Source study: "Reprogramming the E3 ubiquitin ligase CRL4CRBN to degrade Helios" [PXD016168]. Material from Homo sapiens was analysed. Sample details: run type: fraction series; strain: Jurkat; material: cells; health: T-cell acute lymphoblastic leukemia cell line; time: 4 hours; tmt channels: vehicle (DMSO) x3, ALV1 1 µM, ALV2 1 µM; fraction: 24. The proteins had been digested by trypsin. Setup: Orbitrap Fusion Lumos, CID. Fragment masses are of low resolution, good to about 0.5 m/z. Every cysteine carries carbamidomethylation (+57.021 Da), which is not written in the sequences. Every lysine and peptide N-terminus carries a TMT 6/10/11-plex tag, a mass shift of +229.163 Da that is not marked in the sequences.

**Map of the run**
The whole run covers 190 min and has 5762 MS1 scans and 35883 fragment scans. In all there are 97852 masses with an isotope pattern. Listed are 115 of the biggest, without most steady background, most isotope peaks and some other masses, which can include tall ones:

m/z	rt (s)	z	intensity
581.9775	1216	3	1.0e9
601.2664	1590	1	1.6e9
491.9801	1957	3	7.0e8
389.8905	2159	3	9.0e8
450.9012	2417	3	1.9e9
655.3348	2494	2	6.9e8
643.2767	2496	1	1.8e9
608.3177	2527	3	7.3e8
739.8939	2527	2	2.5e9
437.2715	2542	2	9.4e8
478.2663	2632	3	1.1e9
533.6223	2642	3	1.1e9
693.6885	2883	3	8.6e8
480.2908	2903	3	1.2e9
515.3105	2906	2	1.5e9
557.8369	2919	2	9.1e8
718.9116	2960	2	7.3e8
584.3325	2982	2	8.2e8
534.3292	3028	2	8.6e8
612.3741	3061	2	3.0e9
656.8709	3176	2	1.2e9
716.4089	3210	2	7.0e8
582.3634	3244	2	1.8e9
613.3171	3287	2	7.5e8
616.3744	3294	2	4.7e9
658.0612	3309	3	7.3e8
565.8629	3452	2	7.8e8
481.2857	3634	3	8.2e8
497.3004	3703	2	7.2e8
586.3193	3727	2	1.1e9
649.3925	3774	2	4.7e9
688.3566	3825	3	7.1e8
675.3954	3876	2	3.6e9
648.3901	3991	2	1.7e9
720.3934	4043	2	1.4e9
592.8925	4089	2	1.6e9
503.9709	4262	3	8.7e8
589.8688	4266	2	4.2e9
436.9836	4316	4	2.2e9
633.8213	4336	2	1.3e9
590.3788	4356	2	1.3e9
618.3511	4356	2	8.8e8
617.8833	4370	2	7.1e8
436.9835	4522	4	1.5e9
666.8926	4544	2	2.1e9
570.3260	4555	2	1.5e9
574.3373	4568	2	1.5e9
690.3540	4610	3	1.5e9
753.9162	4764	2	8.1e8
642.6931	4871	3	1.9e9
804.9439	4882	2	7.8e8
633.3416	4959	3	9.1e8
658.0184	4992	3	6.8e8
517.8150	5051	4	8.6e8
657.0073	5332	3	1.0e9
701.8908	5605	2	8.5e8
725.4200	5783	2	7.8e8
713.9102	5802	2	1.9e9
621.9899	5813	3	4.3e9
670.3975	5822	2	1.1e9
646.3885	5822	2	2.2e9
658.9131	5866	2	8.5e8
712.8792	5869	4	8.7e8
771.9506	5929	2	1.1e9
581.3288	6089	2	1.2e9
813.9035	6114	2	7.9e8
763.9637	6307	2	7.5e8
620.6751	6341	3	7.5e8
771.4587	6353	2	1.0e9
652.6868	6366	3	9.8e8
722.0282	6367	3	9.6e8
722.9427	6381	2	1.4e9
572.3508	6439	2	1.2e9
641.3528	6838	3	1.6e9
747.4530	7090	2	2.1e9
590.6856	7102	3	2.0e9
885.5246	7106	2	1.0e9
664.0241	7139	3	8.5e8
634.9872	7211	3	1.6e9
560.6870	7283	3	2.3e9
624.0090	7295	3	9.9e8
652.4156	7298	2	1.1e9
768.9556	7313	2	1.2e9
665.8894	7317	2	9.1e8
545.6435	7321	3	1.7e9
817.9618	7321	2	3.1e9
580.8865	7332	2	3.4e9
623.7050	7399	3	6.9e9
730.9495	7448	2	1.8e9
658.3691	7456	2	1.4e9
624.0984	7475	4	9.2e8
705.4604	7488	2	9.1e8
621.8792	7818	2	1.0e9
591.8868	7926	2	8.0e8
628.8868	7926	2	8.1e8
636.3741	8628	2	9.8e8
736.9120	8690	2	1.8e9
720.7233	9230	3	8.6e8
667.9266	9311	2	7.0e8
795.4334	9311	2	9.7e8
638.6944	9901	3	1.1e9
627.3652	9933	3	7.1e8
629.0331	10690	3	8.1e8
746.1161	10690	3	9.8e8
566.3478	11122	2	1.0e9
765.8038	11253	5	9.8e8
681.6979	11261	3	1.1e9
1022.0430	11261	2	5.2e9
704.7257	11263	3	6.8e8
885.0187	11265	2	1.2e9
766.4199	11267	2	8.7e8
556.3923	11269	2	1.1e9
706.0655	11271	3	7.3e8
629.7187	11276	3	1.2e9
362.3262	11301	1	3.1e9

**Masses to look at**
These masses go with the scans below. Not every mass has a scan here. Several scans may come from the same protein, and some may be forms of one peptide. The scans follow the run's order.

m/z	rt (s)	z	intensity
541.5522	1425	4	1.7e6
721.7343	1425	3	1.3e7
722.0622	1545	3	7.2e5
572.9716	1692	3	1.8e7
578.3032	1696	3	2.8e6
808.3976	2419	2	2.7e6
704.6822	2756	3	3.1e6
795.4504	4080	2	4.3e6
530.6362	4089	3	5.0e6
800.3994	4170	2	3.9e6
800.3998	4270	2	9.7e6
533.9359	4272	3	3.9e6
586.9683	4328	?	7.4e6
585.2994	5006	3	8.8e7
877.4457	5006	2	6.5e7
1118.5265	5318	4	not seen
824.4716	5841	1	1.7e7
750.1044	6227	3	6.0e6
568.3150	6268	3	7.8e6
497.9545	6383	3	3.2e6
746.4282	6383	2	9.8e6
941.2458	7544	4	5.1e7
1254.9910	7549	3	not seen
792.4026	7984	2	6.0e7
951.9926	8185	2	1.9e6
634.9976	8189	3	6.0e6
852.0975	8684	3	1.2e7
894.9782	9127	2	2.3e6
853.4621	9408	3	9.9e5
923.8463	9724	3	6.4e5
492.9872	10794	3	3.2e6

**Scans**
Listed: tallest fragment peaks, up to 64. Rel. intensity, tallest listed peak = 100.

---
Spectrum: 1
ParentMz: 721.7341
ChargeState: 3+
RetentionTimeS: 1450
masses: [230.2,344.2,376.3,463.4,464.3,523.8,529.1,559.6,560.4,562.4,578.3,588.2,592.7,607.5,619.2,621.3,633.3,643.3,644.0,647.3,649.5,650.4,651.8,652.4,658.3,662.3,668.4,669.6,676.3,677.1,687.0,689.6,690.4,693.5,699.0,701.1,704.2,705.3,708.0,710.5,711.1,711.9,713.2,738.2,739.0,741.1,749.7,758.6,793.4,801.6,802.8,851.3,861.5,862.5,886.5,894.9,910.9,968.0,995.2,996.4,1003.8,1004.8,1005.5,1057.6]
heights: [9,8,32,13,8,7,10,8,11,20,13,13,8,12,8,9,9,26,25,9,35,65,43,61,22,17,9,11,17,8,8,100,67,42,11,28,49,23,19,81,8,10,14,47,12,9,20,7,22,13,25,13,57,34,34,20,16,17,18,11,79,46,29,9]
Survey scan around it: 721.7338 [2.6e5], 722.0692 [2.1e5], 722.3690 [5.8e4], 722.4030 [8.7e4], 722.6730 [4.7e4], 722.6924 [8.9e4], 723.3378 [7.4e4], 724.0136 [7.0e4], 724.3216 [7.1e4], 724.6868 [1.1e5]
Interpreted peaks: y4+ at 689.6, b6+ at 861.5, b10++ at 738.2, y8++ at 651.8, b6+ isotope at 862.5, y1+ at 376.3, y11++ at 802.8, b13++ at 894.9, y13++ at 910.9, y2+ at 463.4, y7++ at 588.2, b12++ at 851.3, b3+ at 560.4, b4+ at 647.3, b1+ at 344.2
Peptide: NSESVDQGAKPESK
Certainty: 0.99

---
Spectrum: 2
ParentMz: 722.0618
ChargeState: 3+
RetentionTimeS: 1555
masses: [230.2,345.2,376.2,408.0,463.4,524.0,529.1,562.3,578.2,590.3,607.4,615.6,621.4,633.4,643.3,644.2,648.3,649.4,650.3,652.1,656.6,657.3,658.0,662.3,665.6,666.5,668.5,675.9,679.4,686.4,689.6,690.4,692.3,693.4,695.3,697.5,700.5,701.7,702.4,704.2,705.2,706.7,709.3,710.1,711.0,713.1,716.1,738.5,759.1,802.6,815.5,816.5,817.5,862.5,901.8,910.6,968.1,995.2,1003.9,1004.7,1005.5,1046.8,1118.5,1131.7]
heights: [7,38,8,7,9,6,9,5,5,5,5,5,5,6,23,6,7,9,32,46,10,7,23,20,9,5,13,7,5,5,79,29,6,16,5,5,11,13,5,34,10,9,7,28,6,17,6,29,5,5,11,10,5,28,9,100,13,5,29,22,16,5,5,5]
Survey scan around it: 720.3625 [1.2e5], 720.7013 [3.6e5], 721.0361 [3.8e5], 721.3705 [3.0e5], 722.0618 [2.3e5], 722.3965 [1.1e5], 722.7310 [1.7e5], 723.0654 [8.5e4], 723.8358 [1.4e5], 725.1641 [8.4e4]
Against scan 1, this peptide measures about 0.98 Da heavier. Recurring here: that scan's b10++, y1+, y2+, y4+, y8++, y11++ and y13++.
Interpreted peaks: y13++ at 910.6, y4+ at 689.6, y8++ at 652.1, b1+ at 345.2, y4+ isotope at 690.4, b10++ at 738.5, b6+ at 862.5, y9-H2O++ at 700.5, y2+ at 463.4, y1+ at 376.2, b4+ at 648.3, y5++ at 524.0, b9+ at 1118.5, y11++ at 802.6, y5+ at 1046.8, y10++ at 759.1
Peptide: N[Deamidated]SESVDQGAKPESK
Certainty: 0.98

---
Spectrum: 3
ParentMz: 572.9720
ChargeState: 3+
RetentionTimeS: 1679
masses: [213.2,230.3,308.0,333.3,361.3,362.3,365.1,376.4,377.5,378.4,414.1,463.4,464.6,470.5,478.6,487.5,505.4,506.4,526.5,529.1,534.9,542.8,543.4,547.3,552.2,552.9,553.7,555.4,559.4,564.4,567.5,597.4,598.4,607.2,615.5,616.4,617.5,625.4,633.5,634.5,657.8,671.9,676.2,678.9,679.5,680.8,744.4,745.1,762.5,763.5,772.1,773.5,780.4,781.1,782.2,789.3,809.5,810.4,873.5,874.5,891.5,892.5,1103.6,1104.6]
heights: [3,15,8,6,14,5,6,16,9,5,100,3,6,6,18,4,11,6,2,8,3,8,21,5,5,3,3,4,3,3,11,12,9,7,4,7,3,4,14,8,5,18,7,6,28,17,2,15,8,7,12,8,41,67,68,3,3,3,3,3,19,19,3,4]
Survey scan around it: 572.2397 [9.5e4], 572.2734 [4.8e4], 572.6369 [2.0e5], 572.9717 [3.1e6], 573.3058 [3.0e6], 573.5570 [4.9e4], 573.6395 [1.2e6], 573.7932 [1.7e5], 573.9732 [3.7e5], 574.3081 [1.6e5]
Interpreted peaks: b5++ at 414.1, y5+ at 891.5, b6++ at 478.6, y1+ at 376.4, y3+ at 633.5, b1+ at 361.3, b3-NH3+ at 597.4, y2+ at 505.4, b3++ at 308.0, y4+ at 762.5, y3-NH3+ at 616.4, y9++ at 678.9, a1+ at 333.3, y2-H2O+ at 487.5, y3-H2O+ at 615.5, y5-NH3+ at 874.5, y5-H2O+ at 873.5, y3-NH3+ isotope at 617.5, b5-NH3+ at 809.5, y7+ at 1103.6
Peptide: MPRPDEEQEK
Certainty: 0.99

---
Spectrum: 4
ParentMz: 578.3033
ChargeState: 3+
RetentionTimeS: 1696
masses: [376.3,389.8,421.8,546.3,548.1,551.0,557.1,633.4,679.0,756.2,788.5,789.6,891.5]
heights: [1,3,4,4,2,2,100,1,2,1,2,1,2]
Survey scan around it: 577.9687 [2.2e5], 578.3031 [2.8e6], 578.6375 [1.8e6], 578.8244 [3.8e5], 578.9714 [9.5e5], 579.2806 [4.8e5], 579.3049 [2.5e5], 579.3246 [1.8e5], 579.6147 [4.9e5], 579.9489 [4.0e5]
Against scan 3, this peptide measures about 15.99 Da heavier. The peaks in common include that scan's y3+ and y5+. Moved by the same mass, divided by the ion's charge: that scan's b5++ to 421.8.
Interpreted peaks: b5++ at 421.8, y5+ at 891.5, y3+ at 633.4
Peptide: M[Oxidation]PRPDEEQEK
Certainty: 0.90

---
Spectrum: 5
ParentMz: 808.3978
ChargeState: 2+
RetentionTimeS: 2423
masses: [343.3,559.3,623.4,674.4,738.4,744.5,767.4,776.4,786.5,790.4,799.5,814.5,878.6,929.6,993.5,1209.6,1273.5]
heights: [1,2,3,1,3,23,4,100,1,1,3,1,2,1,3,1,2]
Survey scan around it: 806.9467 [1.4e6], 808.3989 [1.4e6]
Interpreted peaks: b7+ at 993.5, y6+ at 738.4, parent-H2O++ at 799.5, y5+ at 623.4, b6+ at 878.6, y11+ at 1273.5, b1+ at 343.3
Peptide: ITATM[Oxidation]DDM[Oxidation]LSTR
Certainty: 0.90

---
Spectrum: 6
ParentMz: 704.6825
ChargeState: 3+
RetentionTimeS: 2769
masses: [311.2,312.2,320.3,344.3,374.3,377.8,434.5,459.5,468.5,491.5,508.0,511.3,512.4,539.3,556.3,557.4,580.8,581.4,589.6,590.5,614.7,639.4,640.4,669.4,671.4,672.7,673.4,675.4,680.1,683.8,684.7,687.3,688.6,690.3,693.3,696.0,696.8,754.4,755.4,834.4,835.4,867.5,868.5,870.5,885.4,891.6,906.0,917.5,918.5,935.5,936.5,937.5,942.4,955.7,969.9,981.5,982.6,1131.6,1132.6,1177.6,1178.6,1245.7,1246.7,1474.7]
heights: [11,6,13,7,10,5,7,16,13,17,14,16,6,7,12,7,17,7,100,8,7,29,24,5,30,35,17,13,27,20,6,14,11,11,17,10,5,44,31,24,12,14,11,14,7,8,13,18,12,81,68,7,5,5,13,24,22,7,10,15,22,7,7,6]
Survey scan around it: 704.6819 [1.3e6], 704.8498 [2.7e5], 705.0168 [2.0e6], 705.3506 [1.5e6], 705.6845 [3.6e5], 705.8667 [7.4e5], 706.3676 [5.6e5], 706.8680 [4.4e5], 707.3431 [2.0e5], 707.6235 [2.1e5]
Interpreted peaks: y11++ at 589.6, b6+ at 935.5, y7+ at 754.4, b4+ at 671.4, y6+ at 639.4, b10++ at 680.1, b5+ at 834.4, y9+ at 981.5, b6-H2O+ at 917.5, y9++ at 491.5, y4+ at 511.3, y11+ at 1177.6, y8+ at 867.5, b6++ at 468.5, b16++ at 969.9, y6++ at 320.3, b3+ at 556.3, b5+ isotope at 835.4, y3+ at 374.3, b3-NH3+ at 539.3, b8+ at 1131.6, y8++ at 434.5, b9+ at 1245.7, b1+ at 344.3, y4+ isotope at 512.4, y7++ at 377.8
Peptide: NPDDYTPVNIDGAHAQR
Certainty: 0.99

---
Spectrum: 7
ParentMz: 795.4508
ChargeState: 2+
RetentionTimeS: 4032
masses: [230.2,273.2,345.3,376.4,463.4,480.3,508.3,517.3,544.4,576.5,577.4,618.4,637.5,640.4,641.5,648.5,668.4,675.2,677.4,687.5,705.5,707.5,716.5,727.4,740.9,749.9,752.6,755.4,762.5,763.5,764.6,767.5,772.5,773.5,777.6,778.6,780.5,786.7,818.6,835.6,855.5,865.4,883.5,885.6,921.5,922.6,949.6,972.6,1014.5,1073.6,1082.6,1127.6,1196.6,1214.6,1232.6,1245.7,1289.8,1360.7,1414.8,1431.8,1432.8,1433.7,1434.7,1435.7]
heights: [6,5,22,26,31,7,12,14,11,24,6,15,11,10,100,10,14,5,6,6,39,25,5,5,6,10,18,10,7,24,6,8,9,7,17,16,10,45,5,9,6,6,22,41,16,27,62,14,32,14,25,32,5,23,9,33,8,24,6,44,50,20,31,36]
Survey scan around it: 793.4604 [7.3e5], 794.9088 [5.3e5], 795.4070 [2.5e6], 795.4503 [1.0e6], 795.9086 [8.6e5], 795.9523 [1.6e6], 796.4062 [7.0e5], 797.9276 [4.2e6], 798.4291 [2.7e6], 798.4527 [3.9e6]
Interpreted peaks: y4+ at 641.5, b7+ at 949.6, parent-H2O++ at 786.7, y6+ at 885.6, b5+ at 705.5, y1+ at 376.4, b10+ at 1214.6, a7+ at 921.5, b4+ at 618.4, y7+ at 972.6, y8+ at 1073.6, b3+ at 517.3, y3+ at 544.4, y10+ at 1289.8, a5+ at 677.4, b5-H2O+ at 687.5, a1+ at 273.2, b10-H2O+ at 1196.6
Peptide: ASETSPFPPAK
Certainty: 0.99

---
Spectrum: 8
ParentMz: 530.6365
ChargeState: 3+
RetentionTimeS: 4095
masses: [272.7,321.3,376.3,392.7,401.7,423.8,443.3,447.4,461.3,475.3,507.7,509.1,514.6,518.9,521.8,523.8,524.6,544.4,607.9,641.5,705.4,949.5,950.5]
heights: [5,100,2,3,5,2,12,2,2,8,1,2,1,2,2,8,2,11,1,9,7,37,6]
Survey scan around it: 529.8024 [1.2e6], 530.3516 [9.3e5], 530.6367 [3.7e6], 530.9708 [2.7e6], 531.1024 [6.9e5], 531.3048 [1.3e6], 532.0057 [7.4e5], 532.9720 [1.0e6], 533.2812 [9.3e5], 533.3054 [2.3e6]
Same neutral mass as scan 7, at another charge. Shared peaks include that scan's b5+, b7+, y1+, y3+ and y4+.
Interpreted peaks: y4++ at 321.3, b7+ at 949.5, y6++ at 443.3, y3+ at 544.4, y4+ at 641.5, b7++ at 475.3, b8++ at 523.8, b5+ at 705.4, b7+ isotope at 950.5, y3++ at 272.7, b6++ at 401.7, b6-H2O++ at 392.7, y2+ at 447.4, y1+ at 376.3
Peptide: ASETSPFPPAK
Certainty: 0.99

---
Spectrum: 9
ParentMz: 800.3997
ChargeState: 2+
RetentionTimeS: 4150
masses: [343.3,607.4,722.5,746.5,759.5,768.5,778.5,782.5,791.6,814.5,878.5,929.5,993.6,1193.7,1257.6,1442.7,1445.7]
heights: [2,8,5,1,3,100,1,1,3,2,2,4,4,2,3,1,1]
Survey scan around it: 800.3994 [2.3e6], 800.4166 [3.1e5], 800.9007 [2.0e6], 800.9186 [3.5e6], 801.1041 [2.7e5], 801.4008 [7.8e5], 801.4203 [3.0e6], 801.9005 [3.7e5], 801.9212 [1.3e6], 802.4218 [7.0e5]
Compared with scan 5, this peptide measures about 16.00 Da lighter. Shared peaks include scan 5's b1+, b6+ and b7+. Shifted by that mass: scan 5's y5+ to 607.4, y6+ to 722.5, y11+ to 1257.6.
Interpreted peaks: y5+ at 607.4, y6+ at 722.5, b7+ at 993.6, y11+ at 1257.6, parent-H2O++ at 791.6, b6+ at 878.5, b1+ at 343.3
Peptide: ITATM[Oxidation]DDMLSTR
Certainty: 0.90

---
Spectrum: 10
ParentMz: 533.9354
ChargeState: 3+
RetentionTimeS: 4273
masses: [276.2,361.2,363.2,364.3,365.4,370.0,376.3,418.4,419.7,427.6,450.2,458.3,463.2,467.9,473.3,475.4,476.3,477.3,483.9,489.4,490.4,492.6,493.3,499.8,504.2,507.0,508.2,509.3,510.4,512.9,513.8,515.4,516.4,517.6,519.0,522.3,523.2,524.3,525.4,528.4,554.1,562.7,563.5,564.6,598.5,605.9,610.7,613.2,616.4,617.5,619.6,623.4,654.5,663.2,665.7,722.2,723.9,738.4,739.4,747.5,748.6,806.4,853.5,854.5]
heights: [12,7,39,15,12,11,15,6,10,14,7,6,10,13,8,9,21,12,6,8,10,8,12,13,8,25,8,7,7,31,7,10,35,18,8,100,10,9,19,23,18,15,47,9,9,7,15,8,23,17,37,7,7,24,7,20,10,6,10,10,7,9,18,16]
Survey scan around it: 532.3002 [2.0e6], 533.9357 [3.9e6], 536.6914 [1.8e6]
Interpreted peaks: y3+ at 363.2, b9++ at 619.6, b10++ at 663.2, b4+ at 616.4, y4+ at 476.3, y7+ at 853.5, b8++ at 562.7, y7++ at 427.6, y2+ at 276.2, y6++ at 370.0, b5+ at 747.5, b3+ at 515.4, b4-H2O+ at 598.5, b7++ at 489.4, y5+ at 623.4, y6+ at 738.4, y4-H2O+ at 458.3
Peptide: ITATMDDM[Oxidation]LSTR
Certainty: 0.99

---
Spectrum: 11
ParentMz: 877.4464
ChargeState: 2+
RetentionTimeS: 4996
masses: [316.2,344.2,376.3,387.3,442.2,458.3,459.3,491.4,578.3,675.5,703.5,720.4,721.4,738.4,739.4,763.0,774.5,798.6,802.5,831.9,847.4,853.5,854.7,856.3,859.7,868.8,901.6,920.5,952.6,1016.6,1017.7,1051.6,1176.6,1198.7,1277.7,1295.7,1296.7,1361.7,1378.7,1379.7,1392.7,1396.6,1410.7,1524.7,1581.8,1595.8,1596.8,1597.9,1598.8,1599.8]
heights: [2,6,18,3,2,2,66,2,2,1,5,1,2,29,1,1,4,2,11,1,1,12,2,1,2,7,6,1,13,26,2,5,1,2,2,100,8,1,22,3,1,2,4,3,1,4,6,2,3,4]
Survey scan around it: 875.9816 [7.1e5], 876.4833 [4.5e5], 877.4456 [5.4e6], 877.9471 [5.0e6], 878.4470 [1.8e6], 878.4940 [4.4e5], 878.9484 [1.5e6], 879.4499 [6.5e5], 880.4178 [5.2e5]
Interpreted peaks: y9+ at 1295.7, b2+ at 459.3, y4+ at 738.4, b7+ at 1016.6, b10+ at 1378.7, y1+ at 376.3, y6+ at 952.6, y5+ at 853.5, b5+ at 802.5, y9+ isotope at 1296.7, b1+ at 344.2, b6+ at 901.6, y7+ at 1051.6, b4+ at 703.5, y10+ at 1410.7, a5+ at 774.5, b10+ isotope at 1379.7, y3+ at 578.3, y9-H2O+ at 1277.7, b7+ isotope at 1017.7, y2+ at 491.4, y5+ isotope at 854.7, y10-H2O+ at 1392.7, b8+ at 1176.6, y4+ isotope at 739.4
Peptide: NDPFVVDCSDK
Certainty: 0.99

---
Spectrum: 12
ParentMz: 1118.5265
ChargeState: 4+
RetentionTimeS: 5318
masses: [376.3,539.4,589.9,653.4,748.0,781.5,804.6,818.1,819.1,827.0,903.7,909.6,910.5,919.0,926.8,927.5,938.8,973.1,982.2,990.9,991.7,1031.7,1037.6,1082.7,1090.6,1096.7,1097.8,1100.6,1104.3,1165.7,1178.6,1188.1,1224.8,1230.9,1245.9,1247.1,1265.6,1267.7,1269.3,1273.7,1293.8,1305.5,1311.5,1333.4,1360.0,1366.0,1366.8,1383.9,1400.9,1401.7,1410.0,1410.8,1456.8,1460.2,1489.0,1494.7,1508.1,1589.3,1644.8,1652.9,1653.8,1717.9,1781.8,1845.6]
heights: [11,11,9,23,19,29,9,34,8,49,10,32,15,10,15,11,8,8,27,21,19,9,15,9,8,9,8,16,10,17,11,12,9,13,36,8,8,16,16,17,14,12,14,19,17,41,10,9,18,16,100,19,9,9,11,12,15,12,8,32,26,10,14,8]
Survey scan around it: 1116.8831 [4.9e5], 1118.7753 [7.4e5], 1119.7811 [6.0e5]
Interpreted peaks: y22++ at 1410.0, b13++ at 827.0, y18++ at 1245.9, b13-H2O++ at 818.1, b13+ at 1652.9, y5+ at 909.6, y4+ at 781.5, b17-H2O++ at 982.2, b13+ isotope at 1653.8, y3+ at 653.4, b17++ at 990.9, b11++ at 748.0, b23++ at 1333.4, y22-H2O++ at 1400.9, y7+ at 1165.7, b22++ at 1269.3, y6+ at 1037.6, b26++ at 1508.1, y5+ isotope at 910.5, b30++ at 1781.8, y8+ at 1293.8, b27++ at 1589.3, y17-H2O++ at 1188.1, b11+ at 1494.7, y2+ at 539.4, b8+ at 1178.6, y1+ at 376.3, y24++ at 1489.0, b15++ at 919.0, y12++ or b6+ at 903.7, y23++ at 1460.2, b8++ at 589.9, b24++ at 1383.9, y9+ at 1456.8, y14++ or b7+ at 1031.7, b31++ at 1845.6, b9+ at 1265.6
Peptide: HDSYGNQFSTQGTPSGSPFPSQQTTM[Oxidation]YQQQQQNYK via the M+1 peak
Certainty: 0.70
Alternative assignments: HDSYGNQFSTQGTPSGSPFPSQQ[Deamidated]TTM[Oxidation]YQQQQQNYK, 0.15; HDSYGNQFSTQGTPSGSPFPSQ[Deamidated]QTTM[Oxidation]YQQQQQNYK, 0.10
Deamidation and a 13C precursor both add about 1 Da.

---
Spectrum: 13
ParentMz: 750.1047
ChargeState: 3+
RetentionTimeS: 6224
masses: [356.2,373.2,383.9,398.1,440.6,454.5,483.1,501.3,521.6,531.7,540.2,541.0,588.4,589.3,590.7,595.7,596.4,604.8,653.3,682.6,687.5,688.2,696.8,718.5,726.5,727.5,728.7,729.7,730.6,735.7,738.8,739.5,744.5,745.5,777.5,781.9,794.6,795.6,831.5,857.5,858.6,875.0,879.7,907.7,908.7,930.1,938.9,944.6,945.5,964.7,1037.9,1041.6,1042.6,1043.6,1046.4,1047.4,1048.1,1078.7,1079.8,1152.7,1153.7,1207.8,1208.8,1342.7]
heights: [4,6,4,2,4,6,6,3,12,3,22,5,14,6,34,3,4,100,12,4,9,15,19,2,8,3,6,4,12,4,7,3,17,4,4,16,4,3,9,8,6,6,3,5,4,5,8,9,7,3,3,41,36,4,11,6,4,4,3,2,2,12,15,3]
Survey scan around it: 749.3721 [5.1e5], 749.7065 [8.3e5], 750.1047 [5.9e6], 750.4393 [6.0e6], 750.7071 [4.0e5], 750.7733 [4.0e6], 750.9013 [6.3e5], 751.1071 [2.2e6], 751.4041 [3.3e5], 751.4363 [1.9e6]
Interpreted peaks: b9++ at 604.8, y10+ at 1041.6, b8++ at 540.2, b11++ at 696.8, y7+ at 744.5, b13++ at 781.9, y5+ at 588.4, b10++ at 653.3, y10++ at 521.6, b9+ at 1207.8, y6+ at 687.5, y9+ at 944.6, b14++ at 831.5, b16++ at 938.9, y8+ at 857.5, y7-H2O+ at 726.5, y5+ isotope at 589.3, y3+ at 373.2, b6+ at 907.7, b5+ at 794.6, b5-NH3+ at 777.5, y7+ isotope at 745.5, b6+ isotope at 908.7, b8+ at 1078.7, y3-NH3+ at 356.2, b7+ at 964.7, y7-H2O+ isotope at 727.5, b5+ isotope at 795.6, y4+ at 501.3, a6+ at 879.7, y11-H2O+ at 1152.7
Peptide: VRPVLIGNEPSLGVSQPTR
Certainty: 0.99

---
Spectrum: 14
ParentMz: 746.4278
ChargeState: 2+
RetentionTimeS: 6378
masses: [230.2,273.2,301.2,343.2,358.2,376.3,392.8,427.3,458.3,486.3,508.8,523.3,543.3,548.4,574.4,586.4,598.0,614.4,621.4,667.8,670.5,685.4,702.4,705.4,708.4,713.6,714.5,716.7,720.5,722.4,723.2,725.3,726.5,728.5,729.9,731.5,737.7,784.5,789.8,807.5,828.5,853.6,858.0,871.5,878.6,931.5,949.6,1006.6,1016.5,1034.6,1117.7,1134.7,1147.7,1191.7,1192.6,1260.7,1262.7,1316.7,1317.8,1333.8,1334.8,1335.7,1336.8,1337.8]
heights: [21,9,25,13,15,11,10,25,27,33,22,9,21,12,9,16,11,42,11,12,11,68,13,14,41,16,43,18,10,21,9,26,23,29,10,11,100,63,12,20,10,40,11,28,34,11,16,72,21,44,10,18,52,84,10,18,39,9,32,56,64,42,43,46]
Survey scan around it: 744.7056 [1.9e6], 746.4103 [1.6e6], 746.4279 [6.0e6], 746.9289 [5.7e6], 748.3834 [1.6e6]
Interpreted peaks: parent-H2O++ at 737.7, y12+ at 1191.7, y10+ at 1006.6, b6+ at 685.4, b7+ at 784.5, b10+ at 1147.7, b9+ at 1034.6, b5+ at 614.4, y6+ at 708.4, b8-H2O+ at 853.6, y8+ at 878.6, b3+ at 486.3, b12+ at 1317.8, b8+ at 871.5, y4+ or a3+ at 458.3, b1+ at 301.2, b4+ at 543.3, b9-H2O+ at 1016.5, y7+ at 807.5, y11+ at 1134.7, b11+ at 1260.7, y9+ at 949.6, a5+ at 586.4, b2+ at 358.2, y5+ at 621.4, y12+ isotope at 1192.6, y11-NH3+ at 1117.7, a1+ at 273.2
Peptide: AGQGAAVSYLLGR
Certainty: 0.99

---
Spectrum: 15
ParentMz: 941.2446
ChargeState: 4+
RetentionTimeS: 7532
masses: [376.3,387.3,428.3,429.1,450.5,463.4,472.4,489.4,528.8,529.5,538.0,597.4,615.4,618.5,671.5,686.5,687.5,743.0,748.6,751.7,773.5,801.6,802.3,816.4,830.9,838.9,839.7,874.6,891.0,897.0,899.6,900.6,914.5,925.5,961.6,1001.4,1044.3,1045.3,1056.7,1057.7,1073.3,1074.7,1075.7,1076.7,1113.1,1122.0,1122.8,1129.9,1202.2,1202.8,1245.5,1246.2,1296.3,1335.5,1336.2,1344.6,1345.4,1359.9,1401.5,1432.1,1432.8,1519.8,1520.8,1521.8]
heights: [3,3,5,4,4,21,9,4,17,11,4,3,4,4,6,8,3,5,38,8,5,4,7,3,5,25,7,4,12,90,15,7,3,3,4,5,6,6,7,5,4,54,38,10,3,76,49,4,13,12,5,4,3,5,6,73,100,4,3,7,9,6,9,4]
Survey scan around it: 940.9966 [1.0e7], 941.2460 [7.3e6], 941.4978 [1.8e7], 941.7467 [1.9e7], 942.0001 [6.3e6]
Interpreted peaks: y23+++ at 897.0, y19++ at 1122.0, y23++ at 1344.6, b9+ at 1074.7, b9+ isotope at 1075.7, y19+++ at 748.6, y13++ at 838.9, y6+ at 899.6, y20++ or b22-H2O++ at 1202.2, y23-H2O+++ at 891.0, y2-NH3+ at 472.4, b5+ at 686.5, y6+ isotope at 900.6, b9-H2O+ at 1056.7, y17++ at 1045.3, b13+ at 1519.8, b6+ at 773.5, y3+ at 618.5, y6++ at 450.5, b8+ at 961.6, y2+ at 489.4, b4+ at 615.4, b12+ at 1359.9, b7+ at 874.6, y22++ at 1296.3, y1+ at 376.3, b5+ isotope at 687.5, y24++ at 1401.5, b4-H2O+ at 597.4
Peptide: ALNSASTSLPTSCPGSEPVPTHQQ[Deamidated]GQPALELK
Certainty: 0.35
Alternative assignments: ALNSASTSLPTSCPGSEPVPTHQQGQ[Deamidated]PALELK, 0.30; ALNSASTSLPTSCPGSEPVPTHQ[Deamidated]QGQPALELK, 0.30
The doubt is over which residue is modified.

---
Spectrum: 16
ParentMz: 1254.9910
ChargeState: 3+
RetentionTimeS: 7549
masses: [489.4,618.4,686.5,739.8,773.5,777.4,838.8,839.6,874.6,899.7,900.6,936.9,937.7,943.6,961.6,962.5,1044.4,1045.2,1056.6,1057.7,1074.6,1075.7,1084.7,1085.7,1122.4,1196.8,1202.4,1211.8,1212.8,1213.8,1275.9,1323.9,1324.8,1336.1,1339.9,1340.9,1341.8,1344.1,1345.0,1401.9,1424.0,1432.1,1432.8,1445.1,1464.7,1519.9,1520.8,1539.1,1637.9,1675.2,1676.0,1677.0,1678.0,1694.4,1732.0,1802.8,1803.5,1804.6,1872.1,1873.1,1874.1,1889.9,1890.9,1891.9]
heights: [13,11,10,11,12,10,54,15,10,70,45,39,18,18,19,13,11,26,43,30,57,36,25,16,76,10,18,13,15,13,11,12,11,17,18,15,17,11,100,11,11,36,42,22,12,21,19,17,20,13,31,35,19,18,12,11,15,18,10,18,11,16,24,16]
Interpreted peaks: y23++ at 1345.0, y19++ at 1122.4, y6+ at 899.7, b9+ at 1074.6, y6+ isotope at 900.6, b9-H2O+ at 1056.6, b9+ isotope at 1075.7, b26++ at 1432.1, y13+ at 1677.0, b9-H2O+ isotope at 1057.7, y17++ at 1045.2, y8+ at 1084.7, y25++ at 1445.1, b13+ at 1519.9, y13+ isotope at 1678.0, b8+ at 961.6, b13+ isotope at 1520.8, b8-H2O+ at 943.6, b24++ at 1339.9, y15+ at 1873.1, y20++ or b22-H2O++ at 1202.4, y27++ at 1539.1, y10+ at 1341.8, y8+ isotope at 1085.7, b17+ at 1889.9, y30++ at 1675.2, y9+ at 1213.8, b8+ isotope at 962.5, y2+ at 489.4, b6+ at 773.5, y10-H2O+ at 1323.9, y15+ isotope at 1874.1, y3+ at 618.4, b5+ at 686.5, b7+ at 874.6, y9-NH3+ at 1196.8
Peptide: ALNSASTSLPTSCPGSEPVPTHQQ[Deamidated]GQPALELK via the M+1 peak
Certainty: 0.40
Alternative assignments: ALNSASTSLPTSCPGSEPVPTHQ[Deamidated]QGQPALELK via the M+1 peak, 0.30; ALNSASTSLPTSCPGSEPVPTHQQGQ[Deamidated]PALELK via the M+1 peak, 0.20

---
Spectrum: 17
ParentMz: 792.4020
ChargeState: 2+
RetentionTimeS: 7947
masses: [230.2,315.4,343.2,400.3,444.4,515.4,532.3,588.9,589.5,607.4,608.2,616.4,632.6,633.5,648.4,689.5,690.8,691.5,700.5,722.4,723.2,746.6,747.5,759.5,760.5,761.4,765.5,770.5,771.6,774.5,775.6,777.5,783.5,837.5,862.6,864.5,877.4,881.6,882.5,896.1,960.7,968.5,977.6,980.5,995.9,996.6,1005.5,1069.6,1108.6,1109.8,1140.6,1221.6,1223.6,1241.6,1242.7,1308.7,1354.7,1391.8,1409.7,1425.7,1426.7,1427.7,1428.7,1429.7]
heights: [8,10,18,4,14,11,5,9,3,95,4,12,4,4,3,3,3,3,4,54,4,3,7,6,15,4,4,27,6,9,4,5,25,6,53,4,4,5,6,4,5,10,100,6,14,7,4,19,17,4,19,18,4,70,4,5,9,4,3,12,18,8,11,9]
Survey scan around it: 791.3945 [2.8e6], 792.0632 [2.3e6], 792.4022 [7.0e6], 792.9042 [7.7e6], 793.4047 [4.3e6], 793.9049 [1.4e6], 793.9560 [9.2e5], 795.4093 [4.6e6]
Compared with scan 10, this peptide measures about 15.99 Da lighter. Recurring here: that scan's b3+, b4+ and b5+. Shifted by that mass: that scan's y5+ to 607.4, y6+ to 722.4, y7+ to 837.5.
Interpreted peaks: b7+ at 977.6, y5+ at 607.4, y11+ at 1241.6, y6+ at 722.4, b6+ at 862.6, parent-H2O++ at 783.5, y10+ at 1140.6, y9+ at 1069.6, b1+ at 343.2, b9+ at 1221.6, b8+ at 1108.6, b2+ at 444.4, b4+ at 616.4, b3+ at 515.4, y8+ at 968.5, a1+ at 315.4, b5+ at 747.5, y7+ at 837.5, b10+ at 1308.7, b8+ isotope at 1109.8, y5+ isotope at 608.2, y11-H2O+ at 1223.6, y11+ isotope at 1242.7, b11-H2O+ at 1391.8, y6+ isotope at 723.2, b11+ at 1409.7
Peptide: ITATMDDMLSTR
Certainty: 0.99

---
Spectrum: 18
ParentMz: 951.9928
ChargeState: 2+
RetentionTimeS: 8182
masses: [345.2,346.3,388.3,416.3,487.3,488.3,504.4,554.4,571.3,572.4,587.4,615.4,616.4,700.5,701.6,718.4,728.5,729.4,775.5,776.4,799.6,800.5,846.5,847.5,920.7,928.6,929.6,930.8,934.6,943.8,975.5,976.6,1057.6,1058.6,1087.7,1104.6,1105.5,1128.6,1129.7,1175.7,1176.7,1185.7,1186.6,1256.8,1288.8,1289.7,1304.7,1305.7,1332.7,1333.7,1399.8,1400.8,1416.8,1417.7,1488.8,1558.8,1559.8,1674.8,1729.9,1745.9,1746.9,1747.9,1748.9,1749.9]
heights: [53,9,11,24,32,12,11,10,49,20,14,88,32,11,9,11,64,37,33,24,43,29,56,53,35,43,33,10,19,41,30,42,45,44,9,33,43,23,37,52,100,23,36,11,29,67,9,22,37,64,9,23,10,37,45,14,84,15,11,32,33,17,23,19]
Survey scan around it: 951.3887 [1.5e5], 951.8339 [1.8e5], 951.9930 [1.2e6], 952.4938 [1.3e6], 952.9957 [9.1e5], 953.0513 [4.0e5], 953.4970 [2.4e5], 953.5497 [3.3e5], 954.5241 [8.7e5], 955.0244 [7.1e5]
Interpreted peaks: b4+ at 615.4, b5+ at 728.5, y8+ at 846.5, y3+ or b1+ at 345.2, y11+ at 1175.7, y5+ at 571.3, b8+ at 1057.6, b6+ at 799.6, b7+ at 928.6, b11+ at 1332.7, b5+ isotope at 729.4, y10+ at 1104.6, y7+ at 775.5, b3+ at 487.3, b4+ isotope at 616.4, y9+ at 975.5, y12+ at 1288.8, b2+ at 416.3, b10+ at 1185.7, b9+ at 1128.6, y5+ isotope at 572.4, y15+ or b13+ at 1558.8, a4+ at 587.4, b3+ isotope at 488.3, a5+ or y6-H2O+ at 700.5, y6+ at 718.4, a2+ at 388.3, y5-NH3+ at 554.4, y13+ at 1416.8, a11+ at 1304.7
Peptide: DAAQLAEEAGFPEVAR
Certainty: 0.99

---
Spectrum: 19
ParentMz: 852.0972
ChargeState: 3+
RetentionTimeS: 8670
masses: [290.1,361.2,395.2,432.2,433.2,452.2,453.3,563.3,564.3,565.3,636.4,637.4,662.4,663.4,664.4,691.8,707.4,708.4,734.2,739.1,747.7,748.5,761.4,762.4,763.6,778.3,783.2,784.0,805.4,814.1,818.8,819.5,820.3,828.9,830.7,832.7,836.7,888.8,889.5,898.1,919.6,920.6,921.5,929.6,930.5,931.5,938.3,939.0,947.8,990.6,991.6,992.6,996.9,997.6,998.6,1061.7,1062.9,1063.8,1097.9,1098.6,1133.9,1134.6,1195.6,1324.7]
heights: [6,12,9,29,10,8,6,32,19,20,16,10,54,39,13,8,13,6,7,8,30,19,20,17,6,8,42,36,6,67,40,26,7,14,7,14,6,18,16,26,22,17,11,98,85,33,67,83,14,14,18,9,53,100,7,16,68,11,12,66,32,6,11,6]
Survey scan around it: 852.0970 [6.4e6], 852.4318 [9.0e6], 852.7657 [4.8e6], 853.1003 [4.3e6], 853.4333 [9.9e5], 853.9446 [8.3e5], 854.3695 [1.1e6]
Interpreted peaks: b7+ at 929.6, y6+ at 662.4, b19++ at 996.9, b14++ at 783.2, b15++ at 818.8, y5+ at 563.3, b13++ at 747.7, y4+ at 432.2, y9+ at 919.6, y7+ at 761.4, b17-H2O++ at 888.8, y9+ isotope at 920.6, y11+ at 1061.7, y10+ at 990.6, y15-H2O++ at 707.4, y3+ at 361.2, b21++ at 1097.9, y4+ isotope at 433.2, y2+ at 290.1
Peptide: AGQEEGQPPAEGLAAASVVMAADR
Certainty: 0.90

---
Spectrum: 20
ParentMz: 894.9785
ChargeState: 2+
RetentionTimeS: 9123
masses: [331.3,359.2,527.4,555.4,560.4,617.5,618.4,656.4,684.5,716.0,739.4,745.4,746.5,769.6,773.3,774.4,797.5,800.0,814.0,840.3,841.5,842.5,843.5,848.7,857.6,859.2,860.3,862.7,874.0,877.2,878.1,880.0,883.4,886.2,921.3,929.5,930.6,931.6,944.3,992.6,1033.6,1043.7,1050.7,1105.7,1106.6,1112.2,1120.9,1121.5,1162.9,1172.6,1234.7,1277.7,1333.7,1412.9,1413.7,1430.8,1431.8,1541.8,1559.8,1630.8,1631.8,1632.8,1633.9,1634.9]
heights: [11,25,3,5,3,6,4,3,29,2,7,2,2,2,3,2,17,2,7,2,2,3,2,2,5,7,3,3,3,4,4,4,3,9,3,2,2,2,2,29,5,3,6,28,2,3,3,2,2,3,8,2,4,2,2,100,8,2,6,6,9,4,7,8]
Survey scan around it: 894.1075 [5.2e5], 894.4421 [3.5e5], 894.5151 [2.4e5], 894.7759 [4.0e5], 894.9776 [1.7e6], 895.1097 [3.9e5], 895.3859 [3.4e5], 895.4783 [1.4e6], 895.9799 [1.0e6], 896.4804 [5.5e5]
Interpreted peaks: y13+ at 1430.8, y9+ at 992.6, b4+ at 684.5, y10+ at 1105.7, b1+ at 359.2, b5+ at 797.5, a1+ at 331.3, parent-H2O++ at 886.2, y13+ isotope at 1431.8, y11+ at 1234.7, y7+ at 739.4, b7+ at 1050.7, b7-NH3+ at 1033.6, b3+ at 555.4, a4+ at 656.4, a3+ at 527.4, y10+ isotope at 1106.6, b9-NH3+ at 1277.7, y13-H2O+ at 1412.9, a5+ at 769.6, y13++ at 716.0
Peptide: EPVEIPRPFGFQSG
Certainty: 0.99

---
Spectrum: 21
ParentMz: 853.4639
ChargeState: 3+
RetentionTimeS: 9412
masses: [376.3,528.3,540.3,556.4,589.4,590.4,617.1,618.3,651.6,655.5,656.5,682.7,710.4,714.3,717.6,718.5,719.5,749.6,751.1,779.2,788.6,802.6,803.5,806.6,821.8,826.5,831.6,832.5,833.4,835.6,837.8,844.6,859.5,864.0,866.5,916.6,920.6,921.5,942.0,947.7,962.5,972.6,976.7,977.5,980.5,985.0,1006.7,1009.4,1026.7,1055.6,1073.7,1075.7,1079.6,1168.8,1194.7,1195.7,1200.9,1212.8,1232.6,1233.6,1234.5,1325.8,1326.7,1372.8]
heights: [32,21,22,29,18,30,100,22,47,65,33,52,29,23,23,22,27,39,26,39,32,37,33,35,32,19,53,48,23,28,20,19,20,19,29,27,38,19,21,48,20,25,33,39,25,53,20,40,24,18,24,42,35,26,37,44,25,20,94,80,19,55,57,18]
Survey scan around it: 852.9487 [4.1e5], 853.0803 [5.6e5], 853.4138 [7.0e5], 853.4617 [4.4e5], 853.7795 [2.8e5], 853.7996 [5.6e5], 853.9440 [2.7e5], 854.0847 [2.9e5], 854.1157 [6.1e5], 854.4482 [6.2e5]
Interpreted peaks: b15++ at 985.0, y6+ at 947.7, y7+ at 1075.7, b14++ at 920.6, b12++ at 806.6, y1+ at 376.3, b5+ at 788.6, y3+ or a3+ at 590.4, y4+ at 719.5, b9-H2O+ at 1168.8, b7+ at 972.6, b8+ at 1073.7, b4+ at 717.6, y8+ at 1212.8, b6+ at 859.5, b13++ at 864.0, y9+ at 1372.8, b8-H2O+ at 1055.6
Peptide: EMQVAALTICHQDLETLK
Certainty: 0.99

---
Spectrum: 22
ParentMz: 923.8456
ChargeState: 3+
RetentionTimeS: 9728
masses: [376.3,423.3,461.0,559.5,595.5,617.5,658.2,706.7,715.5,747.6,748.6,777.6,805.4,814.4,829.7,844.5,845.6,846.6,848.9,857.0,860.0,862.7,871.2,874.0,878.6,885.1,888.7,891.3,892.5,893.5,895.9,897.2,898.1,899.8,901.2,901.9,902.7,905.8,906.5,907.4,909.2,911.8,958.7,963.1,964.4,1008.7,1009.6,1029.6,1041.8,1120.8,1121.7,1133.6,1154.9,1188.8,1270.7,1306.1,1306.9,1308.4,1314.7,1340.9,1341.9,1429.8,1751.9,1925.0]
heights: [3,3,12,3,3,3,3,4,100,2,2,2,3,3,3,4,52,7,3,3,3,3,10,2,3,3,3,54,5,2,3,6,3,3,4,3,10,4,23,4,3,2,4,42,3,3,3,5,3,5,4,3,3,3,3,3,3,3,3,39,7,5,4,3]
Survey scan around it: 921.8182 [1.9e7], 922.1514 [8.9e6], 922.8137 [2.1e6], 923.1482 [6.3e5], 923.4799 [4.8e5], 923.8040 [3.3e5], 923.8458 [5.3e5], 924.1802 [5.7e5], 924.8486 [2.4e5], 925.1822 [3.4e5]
Interpreted peaks: b11++ at 715.5, y5+ at 845.6, b16++ at 963.1, y10+ at 1340.9, b15++ at 906.5, b14++ at 871.2, y5+ isotope at 846.6, y10+ isotope at 1341.9, y7+ at 1029.6, b11+ at 1429.8, y6+ at 958.7, b5+ at 844.5, y17++ at 1041.8, y1+ at 376.3, b19++ at 1133.6, b13++ at 814.4, b20-H2O++ at 1188.8, b16+ at 1925.0, b3+ at 559.5, b10+ at 1314.7, y3+ at 617.5
Peptide: SLEERENAGVDPTLAIPMIQK
Certainty: 0.99

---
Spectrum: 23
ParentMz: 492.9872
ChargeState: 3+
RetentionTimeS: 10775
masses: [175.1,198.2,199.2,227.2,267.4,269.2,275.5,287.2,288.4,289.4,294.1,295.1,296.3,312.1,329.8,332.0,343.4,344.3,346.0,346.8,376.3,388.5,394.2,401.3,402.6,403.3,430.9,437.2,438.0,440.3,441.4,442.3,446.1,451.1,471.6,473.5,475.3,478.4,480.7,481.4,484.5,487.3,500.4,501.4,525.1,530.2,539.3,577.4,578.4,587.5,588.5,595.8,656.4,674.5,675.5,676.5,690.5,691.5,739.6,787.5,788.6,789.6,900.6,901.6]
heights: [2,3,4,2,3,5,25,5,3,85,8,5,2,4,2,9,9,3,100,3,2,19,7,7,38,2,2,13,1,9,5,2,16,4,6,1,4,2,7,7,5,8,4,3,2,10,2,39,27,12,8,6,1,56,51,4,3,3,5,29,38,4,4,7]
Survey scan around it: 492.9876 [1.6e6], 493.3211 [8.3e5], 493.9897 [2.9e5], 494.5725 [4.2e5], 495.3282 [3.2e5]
Interpreted peaks: b4++ at 346.0, b3++ at 289.4, y6+ at 674.5, b3+ at 577.4, b5++ at 402.6, y7+ at 787.5, b6++ at 446.1, y5+ at 587.5, b1+ at 343.4, b2+ at 440.3, y5++ at 294.1, y3+ at 401.3, y7++ at 394.2, y8+ at 900.6, y4+ at 500.4, b4+ at 690.5, y1+ at 175.1
Peptide: IPHLISSVLLR
Certainty: 0.99

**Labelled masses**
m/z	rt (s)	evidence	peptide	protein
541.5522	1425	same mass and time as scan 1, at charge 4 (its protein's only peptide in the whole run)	NSESVDQGAKPESK	FAM114A2 (rests on one peptide)
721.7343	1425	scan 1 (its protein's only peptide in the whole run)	NSESVDQGAKPESK	FAM114A2 (rests on one peptide)
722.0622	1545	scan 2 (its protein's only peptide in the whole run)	N[Deamidated]SESVDQGAKPESK	FAM114A2 (rests on one peptide)
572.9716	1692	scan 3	MPRPDEEQEK	GPKOW
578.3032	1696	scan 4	M[Oxidation]PRPDEEQEK	GPKOW
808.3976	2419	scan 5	ITATM[Oxidation]DDM[Oxidation]LSTR	ARID1A
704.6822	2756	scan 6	NPDDYTPVNIDGAHAQR	VCPIP1
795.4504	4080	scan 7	ASETSPFPPAK	CUSTOS
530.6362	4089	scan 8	ASETSPFPPAK	CUSTOS
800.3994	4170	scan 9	ITATM[Oxidation]DDMLSTR	ARID1A
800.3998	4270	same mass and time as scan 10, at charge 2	ITATMDDM[Oxidation]LSTR	ARID1A
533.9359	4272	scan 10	ITATMDDM[Oxidation]LSTR	ARID1A
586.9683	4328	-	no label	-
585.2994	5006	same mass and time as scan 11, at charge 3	NDPFVVDCSDK	ARID1A
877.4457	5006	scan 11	NDPFVVDCSDK	ARID1A
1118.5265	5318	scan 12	HDSYGNQFSTQGTPSGSPFPSQQTTM[Oxidation]YQQQQQNYK via the M+1 peak (uncertain)	ARID1A
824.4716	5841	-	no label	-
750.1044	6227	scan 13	VRPVLIGNEPSLGVSQPTR	BCAT2
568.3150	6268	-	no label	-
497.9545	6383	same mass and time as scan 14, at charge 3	AGQGAAVSYLLGR	GPANK1
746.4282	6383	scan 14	AGQGAAVSYLLGR	GPANK1
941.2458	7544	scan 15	ALNSASTSLPTSCPGSEPVPTHQQ[Deamidated]GQPALELK (site uncertain)	TACC3
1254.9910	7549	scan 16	ALNSASTSLPTSCPGSEPVPTHQQ[Deamidated]GQPALELK via the M+1 peak (uncertain)	TACC3
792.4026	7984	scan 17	ITATMDDMLSTR	ARID1A
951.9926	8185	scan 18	DAAQLAEEAGFPEVAR	GPANK1
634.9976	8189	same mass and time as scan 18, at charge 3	DAAQLAEEAGFPEVAR	GPANK1
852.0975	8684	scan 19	AGQEEGQPPAEGLAAASVVMAADR	TSPYL1
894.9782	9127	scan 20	EPVEIPRPFGFQSG	TSPYL1
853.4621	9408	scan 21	EMQVAALTICHQDLETLK	THADA
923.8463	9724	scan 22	SLEERENAGVDPTLAIPMIQK	GPKOW
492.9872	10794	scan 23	IPHLISSVLLR	THADA

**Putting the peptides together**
- Scans 3, 4 and 22: 2 peptides of G-patch domain and KOW motifs-containing protein (GPKOW, Q92917). These scans cover residues 115-135 and 223-232 of its 476 residues.
- Scans 5, 9, 10, 11, 12 and 17: 3 peptides of AT-rich interactive domain-containing protein 1A (ARID1A, O14497). These scans cover residues 1336-1370, 1820-1830 and 1907-1918 of its 2285 residues.
- Scans 14 and 18: 2 peptides of G patch domain and ankyrin repeat-containing protein 1 (GPANK1, O95872). These scans cover residues 153-165 and 179-194 of its 356 residues.
- Scans 19 and 20: 2 peptides of Testis-specific Y-encoded-like protein 1 (TSPYL1, Q9H0U9). These scans cover residues 96-119 and 424-437 of its 437 residues.
- Scans 21 and 23: 2 peptides of tRNA (32-2'-O)-methyltransferase regulator THADA (THADA, Q6YHU6). These scans cover residues 8-25 and 269-279 of its 1953 residues.